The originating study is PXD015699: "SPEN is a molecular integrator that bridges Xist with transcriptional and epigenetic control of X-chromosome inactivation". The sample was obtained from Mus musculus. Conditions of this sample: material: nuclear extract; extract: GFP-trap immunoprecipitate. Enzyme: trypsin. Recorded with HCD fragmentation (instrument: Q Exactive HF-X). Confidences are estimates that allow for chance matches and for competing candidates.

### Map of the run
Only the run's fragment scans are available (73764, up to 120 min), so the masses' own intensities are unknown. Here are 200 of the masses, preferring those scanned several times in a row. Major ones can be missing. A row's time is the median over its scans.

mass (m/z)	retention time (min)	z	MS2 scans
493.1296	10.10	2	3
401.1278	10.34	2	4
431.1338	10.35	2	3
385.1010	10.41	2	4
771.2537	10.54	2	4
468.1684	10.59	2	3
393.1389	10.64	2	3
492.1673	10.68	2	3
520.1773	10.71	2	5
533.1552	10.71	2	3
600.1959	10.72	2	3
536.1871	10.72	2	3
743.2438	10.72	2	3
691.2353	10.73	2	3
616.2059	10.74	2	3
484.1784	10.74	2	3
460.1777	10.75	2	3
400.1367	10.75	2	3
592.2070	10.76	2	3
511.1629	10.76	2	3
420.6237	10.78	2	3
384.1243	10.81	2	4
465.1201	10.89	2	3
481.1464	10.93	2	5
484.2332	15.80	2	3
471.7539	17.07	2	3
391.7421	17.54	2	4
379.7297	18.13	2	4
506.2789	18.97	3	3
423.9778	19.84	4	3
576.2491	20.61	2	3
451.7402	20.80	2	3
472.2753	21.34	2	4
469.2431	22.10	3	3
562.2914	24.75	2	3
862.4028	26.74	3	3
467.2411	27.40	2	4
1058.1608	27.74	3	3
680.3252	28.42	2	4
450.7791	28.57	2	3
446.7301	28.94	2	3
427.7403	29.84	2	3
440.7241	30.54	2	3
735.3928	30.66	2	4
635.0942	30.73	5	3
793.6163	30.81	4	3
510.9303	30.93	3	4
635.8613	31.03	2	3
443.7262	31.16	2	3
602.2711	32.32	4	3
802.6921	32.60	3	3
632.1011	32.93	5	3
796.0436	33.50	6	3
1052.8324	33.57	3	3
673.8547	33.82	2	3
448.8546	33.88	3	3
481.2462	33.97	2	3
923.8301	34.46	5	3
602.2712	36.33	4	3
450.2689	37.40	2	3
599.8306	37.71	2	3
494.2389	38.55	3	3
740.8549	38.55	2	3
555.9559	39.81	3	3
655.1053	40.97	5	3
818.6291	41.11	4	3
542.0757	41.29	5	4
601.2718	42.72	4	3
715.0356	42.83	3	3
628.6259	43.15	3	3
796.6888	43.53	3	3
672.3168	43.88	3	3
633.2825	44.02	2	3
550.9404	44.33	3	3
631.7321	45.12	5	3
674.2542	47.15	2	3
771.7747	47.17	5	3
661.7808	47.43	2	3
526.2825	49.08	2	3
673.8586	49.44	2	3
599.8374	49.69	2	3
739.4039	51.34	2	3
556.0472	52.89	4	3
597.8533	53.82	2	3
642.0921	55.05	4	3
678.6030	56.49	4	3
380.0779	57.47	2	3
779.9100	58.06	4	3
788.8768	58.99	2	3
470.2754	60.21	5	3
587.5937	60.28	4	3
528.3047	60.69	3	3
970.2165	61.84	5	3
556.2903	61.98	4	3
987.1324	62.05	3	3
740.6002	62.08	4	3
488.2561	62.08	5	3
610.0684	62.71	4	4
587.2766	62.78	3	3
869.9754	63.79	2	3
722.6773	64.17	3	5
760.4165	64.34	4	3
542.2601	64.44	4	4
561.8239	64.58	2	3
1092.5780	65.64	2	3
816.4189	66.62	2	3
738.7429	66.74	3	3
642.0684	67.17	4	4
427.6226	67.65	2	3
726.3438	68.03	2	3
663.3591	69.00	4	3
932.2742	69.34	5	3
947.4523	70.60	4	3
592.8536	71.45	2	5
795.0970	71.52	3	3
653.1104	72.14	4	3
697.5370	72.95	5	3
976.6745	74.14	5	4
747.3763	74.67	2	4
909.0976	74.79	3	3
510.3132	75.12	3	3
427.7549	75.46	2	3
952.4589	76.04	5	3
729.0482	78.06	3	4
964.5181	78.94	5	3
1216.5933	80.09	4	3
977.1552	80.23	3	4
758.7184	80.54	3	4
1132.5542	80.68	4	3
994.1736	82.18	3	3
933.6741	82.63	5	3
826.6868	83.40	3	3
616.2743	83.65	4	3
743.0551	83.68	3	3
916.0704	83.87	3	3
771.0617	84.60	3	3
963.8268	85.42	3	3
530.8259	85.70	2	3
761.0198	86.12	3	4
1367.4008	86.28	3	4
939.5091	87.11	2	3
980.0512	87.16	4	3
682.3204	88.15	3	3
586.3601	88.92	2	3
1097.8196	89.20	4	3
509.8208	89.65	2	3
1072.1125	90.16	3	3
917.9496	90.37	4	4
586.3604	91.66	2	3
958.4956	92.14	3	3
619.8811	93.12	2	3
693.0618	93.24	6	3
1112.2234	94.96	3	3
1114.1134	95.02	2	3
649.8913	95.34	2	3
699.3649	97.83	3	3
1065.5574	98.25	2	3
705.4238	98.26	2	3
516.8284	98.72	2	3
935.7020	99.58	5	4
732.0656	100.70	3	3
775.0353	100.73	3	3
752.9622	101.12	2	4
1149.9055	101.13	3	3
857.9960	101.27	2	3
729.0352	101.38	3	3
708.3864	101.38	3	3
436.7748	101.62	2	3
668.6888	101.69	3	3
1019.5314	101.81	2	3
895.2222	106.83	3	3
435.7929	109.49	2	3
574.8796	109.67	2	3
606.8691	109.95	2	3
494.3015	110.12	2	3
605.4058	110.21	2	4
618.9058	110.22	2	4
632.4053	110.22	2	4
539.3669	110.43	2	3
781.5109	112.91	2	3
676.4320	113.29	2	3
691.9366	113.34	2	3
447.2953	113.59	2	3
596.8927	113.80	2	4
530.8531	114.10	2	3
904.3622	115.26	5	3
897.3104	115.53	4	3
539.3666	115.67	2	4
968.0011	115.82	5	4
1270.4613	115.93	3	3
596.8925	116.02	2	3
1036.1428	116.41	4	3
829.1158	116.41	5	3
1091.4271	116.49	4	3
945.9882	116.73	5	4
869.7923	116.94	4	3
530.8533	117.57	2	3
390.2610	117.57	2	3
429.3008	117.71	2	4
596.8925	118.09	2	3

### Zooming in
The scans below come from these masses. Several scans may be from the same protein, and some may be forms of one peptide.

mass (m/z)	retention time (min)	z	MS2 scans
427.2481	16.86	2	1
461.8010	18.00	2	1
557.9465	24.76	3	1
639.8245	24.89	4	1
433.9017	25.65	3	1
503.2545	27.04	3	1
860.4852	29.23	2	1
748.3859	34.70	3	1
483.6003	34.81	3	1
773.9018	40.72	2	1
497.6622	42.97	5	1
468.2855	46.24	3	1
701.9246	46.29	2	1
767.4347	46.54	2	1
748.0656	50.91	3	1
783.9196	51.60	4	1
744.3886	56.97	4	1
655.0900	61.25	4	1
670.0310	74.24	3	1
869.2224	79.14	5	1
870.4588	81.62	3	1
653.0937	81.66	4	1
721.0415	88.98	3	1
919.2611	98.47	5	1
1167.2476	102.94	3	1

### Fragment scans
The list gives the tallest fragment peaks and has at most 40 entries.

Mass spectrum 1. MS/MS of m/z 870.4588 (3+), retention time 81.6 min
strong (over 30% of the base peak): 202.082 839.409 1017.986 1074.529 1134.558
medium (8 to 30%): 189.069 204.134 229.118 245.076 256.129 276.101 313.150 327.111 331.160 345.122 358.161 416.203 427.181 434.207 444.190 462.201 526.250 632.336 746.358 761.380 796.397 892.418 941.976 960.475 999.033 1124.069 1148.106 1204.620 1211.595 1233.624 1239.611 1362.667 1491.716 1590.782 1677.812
Candidate peptides:
#1 SNIDALLGRLEQIAEEQKANPDGK, 60%
#2 anything else, 40%
Peak labels:
y2 204.134
y17++ 941.976
y21++ 1148.106
y22++ 1204.620
b2 202.082
Likely also present: MGSSVIDEISVEEVNKMESQLER [z=3] - b2 189.069, b3 276.101, b5 462.201, y5 632.336, y6 761.380, y7 892.418, y9 1134.558, y10 1233.624, y11 1362.667, y12 1491.716, y13 1590.782, y14 1677.812

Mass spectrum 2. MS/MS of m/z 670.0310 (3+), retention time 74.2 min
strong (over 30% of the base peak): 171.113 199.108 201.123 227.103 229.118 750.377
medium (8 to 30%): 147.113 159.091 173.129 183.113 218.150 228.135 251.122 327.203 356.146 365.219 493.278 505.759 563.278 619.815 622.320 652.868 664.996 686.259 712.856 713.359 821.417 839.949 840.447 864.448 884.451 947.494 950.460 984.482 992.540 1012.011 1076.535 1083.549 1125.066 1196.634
Candidate peptides:
#1 VTEGVLNVIVYASAADKMK, 90%
Peak labels:
y1 147.113
y7 750.377
y8 821.417
y9 984.482
y10 1083.549
y11 1196.634
b2 201.123
b2-H2O 183.113
a2 173.129
internal VLN 327.203
Likely also present: VEPTPEESQDMKALQKELEQFAK [z=4] - y2 218.150, b2 229.118, y3 365.219, y4 493.278, y5 622.320, y7 864.448, y8 992.540

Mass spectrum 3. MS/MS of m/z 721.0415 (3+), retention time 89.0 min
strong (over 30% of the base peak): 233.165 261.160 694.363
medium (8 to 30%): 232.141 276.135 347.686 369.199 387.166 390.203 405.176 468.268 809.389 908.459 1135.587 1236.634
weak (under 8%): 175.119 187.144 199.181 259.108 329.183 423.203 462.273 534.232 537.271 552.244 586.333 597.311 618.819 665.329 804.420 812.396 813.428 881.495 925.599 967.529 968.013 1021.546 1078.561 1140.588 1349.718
Candidate peptides:
#1 FLEFQFLTGGLVDPEVHGR, 99%
Peak labels:
y1 175.119
y2 232.141
y3 369.199
y4 468.268
y5 597.311
y6 694.363
y6++ 347.686
y7 809.389
y8 908.459
y9 1021.546
y10 1078.561
y11 1135.587
y12 1236.634
y12++ 618.819
y13 1349.718
b2 261.160
b3 390.203
b4 537.271
b5 665.329
b6 812.396
y15-NH3++ 804.420
a2 233.165
internal FQ 276.135
internal LTGG 329.183
internal EFQ-H2O 387.166
internal EFQ 405.176
internal FQF 423.203
internal EFQF 552.244

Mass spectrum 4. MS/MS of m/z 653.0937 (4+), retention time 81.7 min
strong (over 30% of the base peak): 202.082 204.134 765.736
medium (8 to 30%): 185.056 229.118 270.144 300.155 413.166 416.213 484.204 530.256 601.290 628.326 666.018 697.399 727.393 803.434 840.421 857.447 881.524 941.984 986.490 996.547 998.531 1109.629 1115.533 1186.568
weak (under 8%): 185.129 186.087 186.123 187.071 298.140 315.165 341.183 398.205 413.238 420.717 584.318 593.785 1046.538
Candidate peptides:
#1 SNIDALLGRLEQIAEEQKANPDGK, 99%
Peak labels:
y2 204.134
y4 416.213
y5 530.256
y6 601.290
y8 857.447
y9 986.490
y10 1115.533
y11 1186.568
y11++ 593.785
y17++ 941.984
y17+++ 628.326
y18++ 998.531
y18+++ 666.018
y21+++ 765.736
y22+++ 803.434
b2 202.082
b3 315.165
b7 727.393
y2-H2O 186.123
y4-H2O 398.205
y8-NH3 840.421
y8-NH3++ 420.717
b2-NH3 185.056
b3-NH3 298.140
b4-NH3 413.166
b5-NH3 484.204
internal AL 185.129
internal AN 186.087
internal DA 187.071
internal ID 229.118
internal IDA 300.155
internal IDAL 413.238

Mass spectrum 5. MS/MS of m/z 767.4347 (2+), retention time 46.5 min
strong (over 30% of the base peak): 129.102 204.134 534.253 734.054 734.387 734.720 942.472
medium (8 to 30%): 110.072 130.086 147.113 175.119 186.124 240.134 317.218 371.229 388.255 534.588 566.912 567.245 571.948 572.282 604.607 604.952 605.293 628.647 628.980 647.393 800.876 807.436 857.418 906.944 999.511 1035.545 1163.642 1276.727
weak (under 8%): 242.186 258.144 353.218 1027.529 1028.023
Candidate peptides:
#1 KEIKDILIQYDR, 90%
Peak labels:
y1 175.119
y6 807.436
y8 1035.545
y9 1163.642
y10 1276.727
b2 258.144
b3 371.229
b2-H2O 240.134
b3-H2O 353.218

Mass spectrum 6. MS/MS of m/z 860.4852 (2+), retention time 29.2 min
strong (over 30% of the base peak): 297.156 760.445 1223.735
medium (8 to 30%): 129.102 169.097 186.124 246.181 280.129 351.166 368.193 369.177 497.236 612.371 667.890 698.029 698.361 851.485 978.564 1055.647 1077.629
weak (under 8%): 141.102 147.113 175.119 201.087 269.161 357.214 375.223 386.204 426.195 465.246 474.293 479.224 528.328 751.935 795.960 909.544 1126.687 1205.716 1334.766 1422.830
Candidate peptides:
#1 EAPAQPAPEKVKVEVK, 99%
Peak labels:
y1 147.113
y2 246.181
y3 375.223
y4 474.293
y9 1055.647
y9++ 528.328
y10 1126.687
y11 1223.735
y11++ 612.371
y13 1422.830
y14++ 760.445
y15++ 795.960
b2 201.087
b4 369.177
b5 497.236
y1-H2O 129.102
y3-H2O 357.214
y11-H2O 1205.716
y12-NH3 1334.766
y12-NH3++ 667.890
y14-NH3++ 751.935
b3-H2O 280.129
b4-H2O 351.166
b5-H2O 479.224
p-H2O++ 851.485
internal AP-CO 141.102
internal AP 169.097
internal PAQ 297.156
internal APAQ 368.193
internal PAQPA 465.246

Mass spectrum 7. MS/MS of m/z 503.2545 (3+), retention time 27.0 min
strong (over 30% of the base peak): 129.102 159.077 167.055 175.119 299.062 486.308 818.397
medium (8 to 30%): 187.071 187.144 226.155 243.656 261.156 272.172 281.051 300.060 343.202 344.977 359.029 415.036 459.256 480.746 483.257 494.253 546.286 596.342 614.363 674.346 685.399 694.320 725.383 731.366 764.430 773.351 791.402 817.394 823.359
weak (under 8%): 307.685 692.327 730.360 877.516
Candidate peptides:
#1 KLS(+79.97)GDLEAGAPKNK, 80%
#2 anything else, 20%
Peak labels:
y2 261.156
y4 486.308
y4++ 243.656
y6 614.363
y6++ 307.685
y7 685.399
y7++ 343.202
b6 694.320
b7 823.359
y1-H2O 129.102
b5-H3PO4 483.257
b6-H3PO4 596.342
b7-H3PO4 725.383

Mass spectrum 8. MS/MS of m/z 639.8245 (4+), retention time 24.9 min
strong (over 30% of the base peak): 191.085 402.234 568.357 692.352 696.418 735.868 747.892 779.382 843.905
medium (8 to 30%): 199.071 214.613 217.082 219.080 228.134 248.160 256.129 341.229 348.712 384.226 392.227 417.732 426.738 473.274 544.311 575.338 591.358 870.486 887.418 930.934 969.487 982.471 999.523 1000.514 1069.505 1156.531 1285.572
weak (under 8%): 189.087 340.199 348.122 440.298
Candidate peptides:
#1 ALRVQQSSESSGNSRPQAEAAPGTK, 99%
Peak labels:
y2 248.160
y4 402.234
y5 473.274
y6 544.311
y10 969.487
y14++ 692.352
y15++ 735.868
y16++ 779.382
y17++ 843.905
y18++ 887.418
y19++ 930.934
b3 341.229
b4 440.298
b5 568.357
b6 696.418
b6++ 348.712
b7++ 392.227
b8 870.486
b9 999.523
y4-H2O 384.226
y5-H2O++ 228.134
b6-NH3++ 340.199
b8-H2O++ 426.738
b21-NH3++ 1069.505
internal SE-CO 189.087
internal SE-H2O 199.071
internal SE 217.082
internal PGT 256.129

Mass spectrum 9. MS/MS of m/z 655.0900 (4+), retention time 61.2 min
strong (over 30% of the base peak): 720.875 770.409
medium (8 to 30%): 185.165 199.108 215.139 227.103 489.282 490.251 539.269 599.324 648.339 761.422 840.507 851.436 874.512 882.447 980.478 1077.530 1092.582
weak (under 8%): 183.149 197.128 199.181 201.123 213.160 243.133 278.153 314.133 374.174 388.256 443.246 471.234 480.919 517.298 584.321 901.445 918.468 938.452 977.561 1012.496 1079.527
Candidate peptides:
#1 VIETNRENDKQETWLLMELQK, 90%
Peak labels:
y3 388.256
y4 517.298
y5 648.339
y6 761.422
y7 874.512
b2 213.160
b4 443.246
y17-NH3++ 1079.527
a2 185.165
internal LME 374.174

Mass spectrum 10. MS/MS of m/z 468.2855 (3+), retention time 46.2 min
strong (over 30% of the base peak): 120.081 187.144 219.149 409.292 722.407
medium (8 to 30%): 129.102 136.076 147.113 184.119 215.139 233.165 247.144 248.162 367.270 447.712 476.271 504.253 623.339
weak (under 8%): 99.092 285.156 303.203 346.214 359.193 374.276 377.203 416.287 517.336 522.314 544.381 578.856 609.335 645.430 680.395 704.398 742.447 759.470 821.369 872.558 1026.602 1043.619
Candidate peptides:
#1 VFIGNLNTAVVKK, 99%
Peak labels:
y1 147.113
y3 374.276
y5 544.381
y6 645.430
y7 759.470
y8 872.558
y10 1043.619
y10++ 522.314
y11++ 578.856
b2 247.144
y1-H2O 129.102
y7-NH3 742.447
y10-NH3 1026.602
a2 219.149
internal IGN 285.156
imm F 120.081
Likely also present: TIVFVETK [z=2] - b2 215.139, y2 248.162, y3 377.203, y4 476.271, y5 623.339, y6 722.407

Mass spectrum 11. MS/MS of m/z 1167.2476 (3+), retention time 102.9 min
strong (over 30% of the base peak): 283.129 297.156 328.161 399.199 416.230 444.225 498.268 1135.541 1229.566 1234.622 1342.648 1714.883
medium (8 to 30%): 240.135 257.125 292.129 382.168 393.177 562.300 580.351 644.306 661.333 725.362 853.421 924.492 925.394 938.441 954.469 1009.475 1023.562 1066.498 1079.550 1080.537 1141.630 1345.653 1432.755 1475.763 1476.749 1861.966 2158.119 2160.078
Candidate peptides:
#1 NAAAAVYGGYAGYIPQAFPAALQVPIHDVYQTY, 99%
Peak labels:
y2 283.129
y7 925.394
y9 1135.541
y10 1234.622
y12 1475.763
y15 1714.883
y16 1861.966
y19 2158.119
y19++ 1079.550
b3 257.125
b4 328.161
b5 399.199
b6 498.268
b7 661.333
b10 938.441
b11 1009.475
b12 1066.498
b13 1229.566
b14 1342.648
y3-H2O 393.177
y11-NH3 1345.653
b5-NH3 382.168
b7-NH3 644.306
internal PAA 240.135
internal YQ 292.129
internal PQA 297.156
internal PQAF 444.225
internal PIHDV 562.300
internal PAALQV 580.351
internal PIHDVY 725.362

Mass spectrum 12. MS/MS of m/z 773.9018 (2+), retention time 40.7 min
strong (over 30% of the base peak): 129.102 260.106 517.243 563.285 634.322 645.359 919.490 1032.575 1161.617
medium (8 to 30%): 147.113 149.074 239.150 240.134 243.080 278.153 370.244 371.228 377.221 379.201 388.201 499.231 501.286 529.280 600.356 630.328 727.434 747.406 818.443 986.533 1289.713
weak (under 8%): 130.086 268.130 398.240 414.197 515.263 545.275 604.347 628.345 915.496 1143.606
Candidate peptides: not identified

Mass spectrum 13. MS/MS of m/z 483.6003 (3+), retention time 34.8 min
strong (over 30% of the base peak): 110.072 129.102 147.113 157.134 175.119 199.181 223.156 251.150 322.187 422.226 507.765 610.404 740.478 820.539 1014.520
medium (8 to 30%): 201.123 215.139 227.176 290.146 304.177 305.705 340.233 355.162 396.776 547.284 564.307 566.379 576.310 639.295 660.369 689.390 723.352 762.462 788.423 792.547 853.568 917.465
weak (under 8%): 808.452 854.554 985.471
Candidate peptides:
#1 AIHLPEQLKEDR, 99%
Peak labels:
y1 175.119
y2 290.146
y4 547.284
y5 660.369
y6 788.423
y7 917.465
y8 1014.520
y8++ 507.765
y9++ 564.307
y10+++ 422.226
b3 322.187
b3-H2O 304.177
a2 157.134
internal PEQ 355.162
imm H 110.072

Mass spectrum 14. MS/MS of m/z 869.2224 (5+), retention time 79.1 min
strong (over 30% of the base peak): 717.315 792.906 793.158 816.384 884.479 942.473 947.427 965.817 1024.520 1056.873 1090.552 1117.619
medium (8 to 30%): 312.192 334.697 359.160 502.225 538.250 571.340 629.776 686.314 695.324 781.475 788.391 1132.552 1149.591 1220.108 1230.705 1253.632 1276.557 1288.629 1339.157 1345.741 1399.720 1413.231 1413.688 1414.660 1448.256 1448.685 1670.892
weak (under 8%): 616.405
Candidate peptides:
#1 SREESQVMGTGNLQSTMLEGHGMNPPDLDLSAIDDKILSR, 90%
Peak labels:
y10 1117.619
y11 1230.705
y12 1345.741
y15 1670.892
y16++ 884.479
y23++ 1253.632
y26+++ 942.473
b4 502.225
b6 717.315
b6++ 359.160
b7 816.384
b8 947.427
b12 1276.557
b13++ 695.324
b12-H2O++ 629.776
b13-H2O++ 686.314
a7 788.391
internal PPDLD 538.250

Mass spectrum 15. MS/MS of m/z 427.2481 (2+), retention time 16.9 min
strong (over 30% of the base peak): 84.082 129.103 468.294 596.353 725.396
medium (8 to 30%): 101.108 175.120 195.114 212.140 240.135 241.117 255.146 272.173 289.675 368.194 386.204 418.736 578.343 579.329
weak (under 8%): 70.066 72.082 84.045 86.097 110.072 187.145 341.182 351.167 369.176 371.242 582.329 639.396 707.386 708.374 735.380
Candidate peptides:
#1 KEQPVPR, 99%
Peak labels:
y1 175.120
y2 272.173
y3 371.242
y4 468.294
y5 596.353
y6 725.396
b3 386.204
b5 582.329
y2-NH3 255.146
y5-NH3 579.329
y6-H2O 707.386
y6-NH3 708.374
b2-H2O 240.135
b2-NH3 241.117
b3-H2O 368.194
b3-NH3 369.176
a1 101.108
p-NH3++ 418.736
imm P 70.066
imm V 72.082
imm E-H2O 84.045
imm K-NH3 84.082

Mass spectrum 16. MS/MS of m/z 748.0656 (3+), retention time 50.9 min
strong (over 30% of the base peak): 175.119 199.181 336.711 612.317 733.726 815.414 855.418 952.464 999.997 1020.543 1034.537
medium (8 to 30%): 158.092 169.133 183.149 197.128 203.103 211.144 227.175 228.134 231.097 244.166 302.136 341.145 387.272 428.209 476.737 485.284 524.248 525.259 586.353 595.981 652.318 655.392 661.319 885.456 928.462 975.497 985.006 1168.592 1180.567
Candidate peptides:
#1 ILTERGYSFTTTAEREIVR, 90%
Peak labels:
y1 175.119
y3 387.272
y5++ 336.711
y14++ 815.414
b2 227.175
b10 1168.592
b16++ 928.462
b17++ 985.006
b18++ 1034.537
y1-NH3 158.092
y5-NH3 655.392
y17-NH3++ 999.997
a2 199.181
internal TT 203.103
internal TE 231.097
internal TAE 302.136

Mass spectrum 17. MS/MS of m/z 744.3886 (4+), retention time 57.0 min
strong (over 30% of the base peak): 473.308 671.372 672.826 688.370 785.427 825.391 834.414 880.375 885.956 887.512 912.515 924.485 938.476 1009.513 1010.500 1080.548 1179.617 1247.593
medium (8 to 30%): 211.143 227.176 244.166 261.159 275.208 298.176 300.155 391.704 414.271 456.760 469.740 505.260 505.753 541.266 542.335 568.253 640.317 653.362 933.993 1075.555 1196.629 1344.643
Candidate peptides:
#1 AVEMHSAVIAAVKPLSSSSVLQES(+79.97)PTKK, 90%
Peak labels:
y2 275.208
y4 473.308
y8 1010.500
y8++ 505.753
y15++ 834.414
b3 300.155
b5 568.253
b8 825.391
b9 938.476
b9++ 469.740
b10 1009.513
b10++ 505.260
b11 1080.548
b12 1179.617
y5-H3PO4 542.335
y6-H3PO4 671.372
y7-NH3 880.375
y8-H3PO4 912.515
y8-H3PO4++ 456.760
y15-H3PO4++ 785.427
b19-H2O++ 924.485
internal PL 211.143
internal PLS 298.176

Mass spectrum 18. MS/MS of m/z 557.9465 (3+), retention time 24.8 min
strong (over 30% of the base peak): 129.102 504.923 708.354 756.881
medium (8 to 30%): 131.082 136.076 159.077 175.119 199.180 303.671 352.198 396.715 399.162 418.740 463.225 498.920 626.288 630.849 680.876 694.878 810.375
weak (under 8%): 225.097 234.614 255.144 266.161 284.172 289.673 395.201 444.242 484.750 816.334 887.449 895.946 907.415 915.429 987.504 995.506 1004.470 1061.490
Candidate peptides: unassigned

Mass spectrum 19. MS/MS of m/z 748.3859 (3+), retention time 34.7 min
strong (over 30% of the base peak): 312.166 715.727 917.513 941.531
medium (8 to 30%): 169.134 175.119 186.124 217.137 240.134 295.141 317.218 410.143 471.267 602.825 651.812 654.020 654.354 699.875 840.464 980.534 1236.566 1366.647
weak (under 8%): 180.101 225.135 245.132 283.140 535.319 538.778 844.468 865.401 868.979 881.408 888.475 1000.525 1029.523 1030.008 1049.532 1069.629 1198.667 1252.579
Candidate peptides:
#1 GKGS(+79.97)PGPQGAKEKPDGELLGIK, 85%
#2 anything else, 15%
Peak labels:
y3 317.218
y8 844.468
y9 941.531
y9++ 471.267
y10 1069.629
y10++ 535.319
y11 1198.667
y16++ 840.464
y17++ 868.979
y18++ 917.513
y20++ 1029.523
b2 186.124
b4 410.143
b13++ 651.812
y20-H3PO4++ 980.534
b3-H2O 225.135
b4-H3PO4 312.166
b12-H3PO4++ 538.778
b13-H3PO4++ 602.825
p-H3PO4+++ 715.727
internal GPQ 283.140

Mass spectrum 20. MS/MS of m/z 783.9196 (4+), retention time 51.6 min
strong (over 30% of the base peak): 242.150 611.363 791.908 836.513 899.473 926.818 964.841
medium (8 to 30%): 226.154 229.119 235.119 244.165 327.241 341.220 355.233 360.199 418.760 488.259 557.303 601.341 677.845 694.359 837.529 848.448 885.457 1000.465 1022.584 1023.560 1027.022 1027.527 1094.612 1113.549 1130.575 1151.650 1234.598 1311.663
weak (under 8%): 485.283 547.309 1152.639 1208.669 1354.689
Candidate peptides:
#1 AAVLGENGRVLAGQTLDINM(+15.99)AGEPKPNRPK, 90%
Peak labels:
y2 244.165
y5 611.363
y7 836.513
y7++ 418.760
y9 1022.584
y10++ 547.309
y12 1354.689
y12++ 677.845
y14++ 791.908
y15++ 848.448
y19++ 1027.022
y26+++ 926.818
b3 242.150
b4 355.233
b12 1151.650
b13 1208.669
y2-H2O 226.154
b8-H2O 694.359
a4 327.241
internal LD 229.119
internal AVLG 341.220
y19++ 13C 1027.527

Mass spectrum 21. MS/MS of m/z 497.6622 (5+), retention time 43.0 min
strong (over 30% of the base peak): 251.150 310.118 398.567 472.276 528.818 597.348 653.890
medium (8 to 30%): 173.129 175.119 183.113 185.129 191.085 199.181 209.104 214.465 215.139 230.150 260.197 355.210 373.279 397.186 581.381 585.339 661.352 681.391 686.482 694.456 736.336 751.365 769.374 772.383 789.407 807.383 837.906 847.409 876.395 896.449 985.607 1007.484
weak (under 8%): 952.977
Candidate peptides:
#1 EKPDGELLGIKLESGEQSDPKSK, 60%
#2 anything else, 40%
Peak labels:
y4++ 230.150
y6 661.352
y7 789.407
b7 769.374
y7-NH3 772.383
b7-H2O 751.365
Likely also present: LEQHGGNASLIIIK [z=3] - y2 260.197, y3 373.279, y6 686.482, b7 736.336, y10 985.607, b10 1007.484

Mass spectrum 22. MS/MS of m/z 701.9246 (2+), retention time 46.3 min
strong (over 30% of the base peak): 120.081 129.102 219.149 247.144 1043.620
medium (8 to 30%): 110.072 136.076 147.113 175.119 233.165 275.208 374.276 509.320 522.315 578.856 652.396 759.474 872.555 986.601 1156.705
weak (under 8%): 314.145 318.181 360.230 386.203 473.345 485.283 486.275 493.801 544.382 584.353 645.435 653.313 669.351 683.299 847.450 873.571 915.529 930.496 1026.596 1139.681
Same neutral mass as scan 10, in a different charge state and at about the same time. Recurring here: that scan's y3, y5, y6, y7, y8, y10, y10++ and y11++.
Candidate peptides:
#1 VFIGNLNTAVVKK, 99%
Peak labels:
y1 147.113
y2 275.208
y3 374.276
y4 473.345
y5 544.382
y6 645.435
y7 759.474
y8 872.555
y9 986.601
y9++ 493.801
y10 1043.620
y10++ 522.315
y11 1156.705
y11++ 578.856
y12++ 652.396
b2 247.144
b3 360.230
b9 930.496
y1-H2O 129.102
y10-NH3 1026.596
y11-NH3 1139.681
a2 219.149
internal FIG 318.181
internal NTAV 386.203
imm F 120.081

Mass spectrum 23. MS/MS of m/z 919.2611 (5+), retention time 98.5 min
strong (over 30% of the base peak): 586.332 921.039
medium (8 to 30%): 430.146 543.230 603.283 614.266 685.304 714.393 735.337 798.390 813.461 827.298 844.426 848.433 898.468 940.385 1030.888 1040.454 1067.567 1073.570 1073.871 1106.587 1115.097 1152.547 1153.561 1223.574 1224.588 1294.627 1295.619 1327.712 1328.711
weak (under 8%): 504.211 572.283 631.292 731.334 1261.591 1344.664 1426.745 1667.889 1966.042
Candidate peptides: unassigned

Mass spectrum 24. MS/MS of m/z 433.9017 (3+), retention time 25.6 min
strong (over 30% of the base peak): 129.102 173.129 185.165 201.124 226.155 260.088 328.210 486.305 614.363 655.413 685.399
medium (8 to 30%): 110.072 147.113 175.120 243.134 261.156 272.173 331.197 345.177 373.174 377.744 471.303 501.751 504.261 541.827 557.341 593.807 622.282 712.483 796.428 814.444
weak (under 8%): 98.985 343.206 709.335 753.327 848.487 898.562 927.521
Candidate peptides:
#1 LSGDLEAGAPKNK, 99%
Peak labels:
y1 147.113
y2 261.156
y4 486.305
y5 557.341
y6 614.363
y7 685.399
y7++ 343.206
y8 814.444
y9 927.521
y12++ 593.807
b2 201.124
b4 373.174
y1-H2O 129.102
y8-H2O 796.428
a2 173.129
a4 345.177
internal SGD 260.088

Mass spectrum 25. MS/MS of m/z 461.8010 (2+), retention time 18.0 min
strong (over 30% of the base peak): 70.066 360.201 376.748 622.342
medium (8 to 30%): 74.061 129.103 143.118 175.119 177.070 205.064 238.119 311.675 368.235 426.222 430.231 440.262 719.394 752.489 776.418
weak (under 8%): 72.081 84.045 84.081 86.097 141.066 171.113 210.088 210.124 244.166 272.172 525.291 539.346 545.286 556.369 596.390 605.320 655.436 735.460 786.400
Candidate peptides:
#1 AVPVKRPR, 99%
Peak labels:
y1 175.119
y2 272.172
y4 556.369
y5 655.436
y6 752.489
y6++ 376.748
b2 171.113
y4-NH3 539.346
y6-NH3 735.460
y6-NH3++ 368.235
a2 143.118
imm P 70.066
imm V 72.081
imm K-NH3 84.081
Likely also present: M(+15.99)GPPVGGHR [z=2] - b2 205.064, y4 426.222, y5 525.291, y6 622.342, y7 719.394, y8 776.418

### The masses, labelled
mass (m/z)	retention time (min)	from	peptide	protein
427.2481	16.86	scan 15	KEQPVPR	Tcof1
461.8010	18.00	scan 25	AVPVKRPR	Raly
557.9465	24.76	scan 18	no label	-
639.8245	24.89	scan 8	ALRVQQSSESSGNSRPQAEAAPGTK	Zc3h11a
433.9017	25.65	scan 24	LSGDLEAGAPKNK	Tcof1
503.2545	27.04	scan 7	KLS(+79.97)GDLEAGAPKNK (uncertain)	Tcof1, if the peptide is right
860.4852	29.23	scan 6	EAPAQPAPEKVKVEVK	a variant or close relative of Sf3a2
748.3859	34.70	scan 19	GKGS(+79.97)PGPQGAKEKPDGELLGIK	Tcof1
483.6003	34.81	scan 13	AIHLPEQLKEDR	Tex10
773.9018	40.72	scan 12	no label	-
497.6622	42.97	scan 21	EKPDGELLGIKLESGEQSDPKSK (uncertain)	Tcof1, if the peptide is right
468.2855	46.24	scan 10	VFIGNLNTAVVKK	Raly
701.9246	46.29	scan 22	VFIGNLNTAVVKK	Raly
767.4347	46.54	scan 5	KEIKDILIQYDR	Rps16
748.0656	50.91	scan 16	ILTERGYSFTTTAEREIVR	Actg1 (or a close relative)
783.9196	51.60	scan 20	AAVLGENGRVLAGQTLDINM(+15.99)AGEPKPNRPK	Raly
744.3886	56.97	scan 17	AVEMHSAVIAAVKPLSSSSVLQES(+79.97)PTKK	Zc3h11a
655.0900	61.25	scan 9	VIETNRENDKQETWLLMELQK	Dsp
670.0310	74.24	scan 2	VTEGVLNVIVYASAADKMK	Rbm47
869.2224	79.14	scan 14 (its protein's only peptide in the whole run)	SREESQVMGTGNLQSTMLEGHGMNPPDLDLSAIDDKILSR	Haus8 (rests on one peptide)
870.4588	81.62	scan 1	SNIDALLGRLEQIAEEQKANPDGK (uncertain)	Raly, if the peptide is right
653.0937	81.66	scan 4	SNIDALLGRLEQIAEEQKANPDGK	Raly
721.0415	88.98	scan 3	FLEFQFLTGGLVDPEVHGR	Dsp
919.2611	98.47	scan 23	no label	-
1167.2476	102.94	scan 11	NAAAAVYGGYAGYIPQAFPAALQVPIHDVYQTY	Rbm47

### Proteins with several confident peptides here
- Scans 2 and 11: 2 peptides of RNA-binding protein 47 (Rbm47, Q91WT8). These scans cover residues 174-192 and 558-590 of its 590 residues.
- Scans 3 and 9: 2 peptides of Desmoplakin (Dsp, E9Q557). These scans cover residues 666-686 and 2738-2756 of its 2883 residues.
- Scans 4, 10, 20, 22 and 25: 4 peptides of RNA-binding protein Raly (Raly, Q64012). These scans cover residues 23-35, 70-99, 142-149 and 199-222 of its 312 residues. Scan 1 may belong here too.
- Scans 8 and 17: 2 peptides of Zinc finger CCCH domain-containing protein 11A (Zc3h11a, Q6NZF1). These scans cover residues 458-482 and 654-681 of its 792 residues.
- Scans 15, 19 and 24: 3 peptides of Treacle protein (Tcof1, O08784). These scans cover residues 1190-1202, 1205-1211 and 1239-1260 of its 1320 residues. Scans 7 and 21 may belong here too.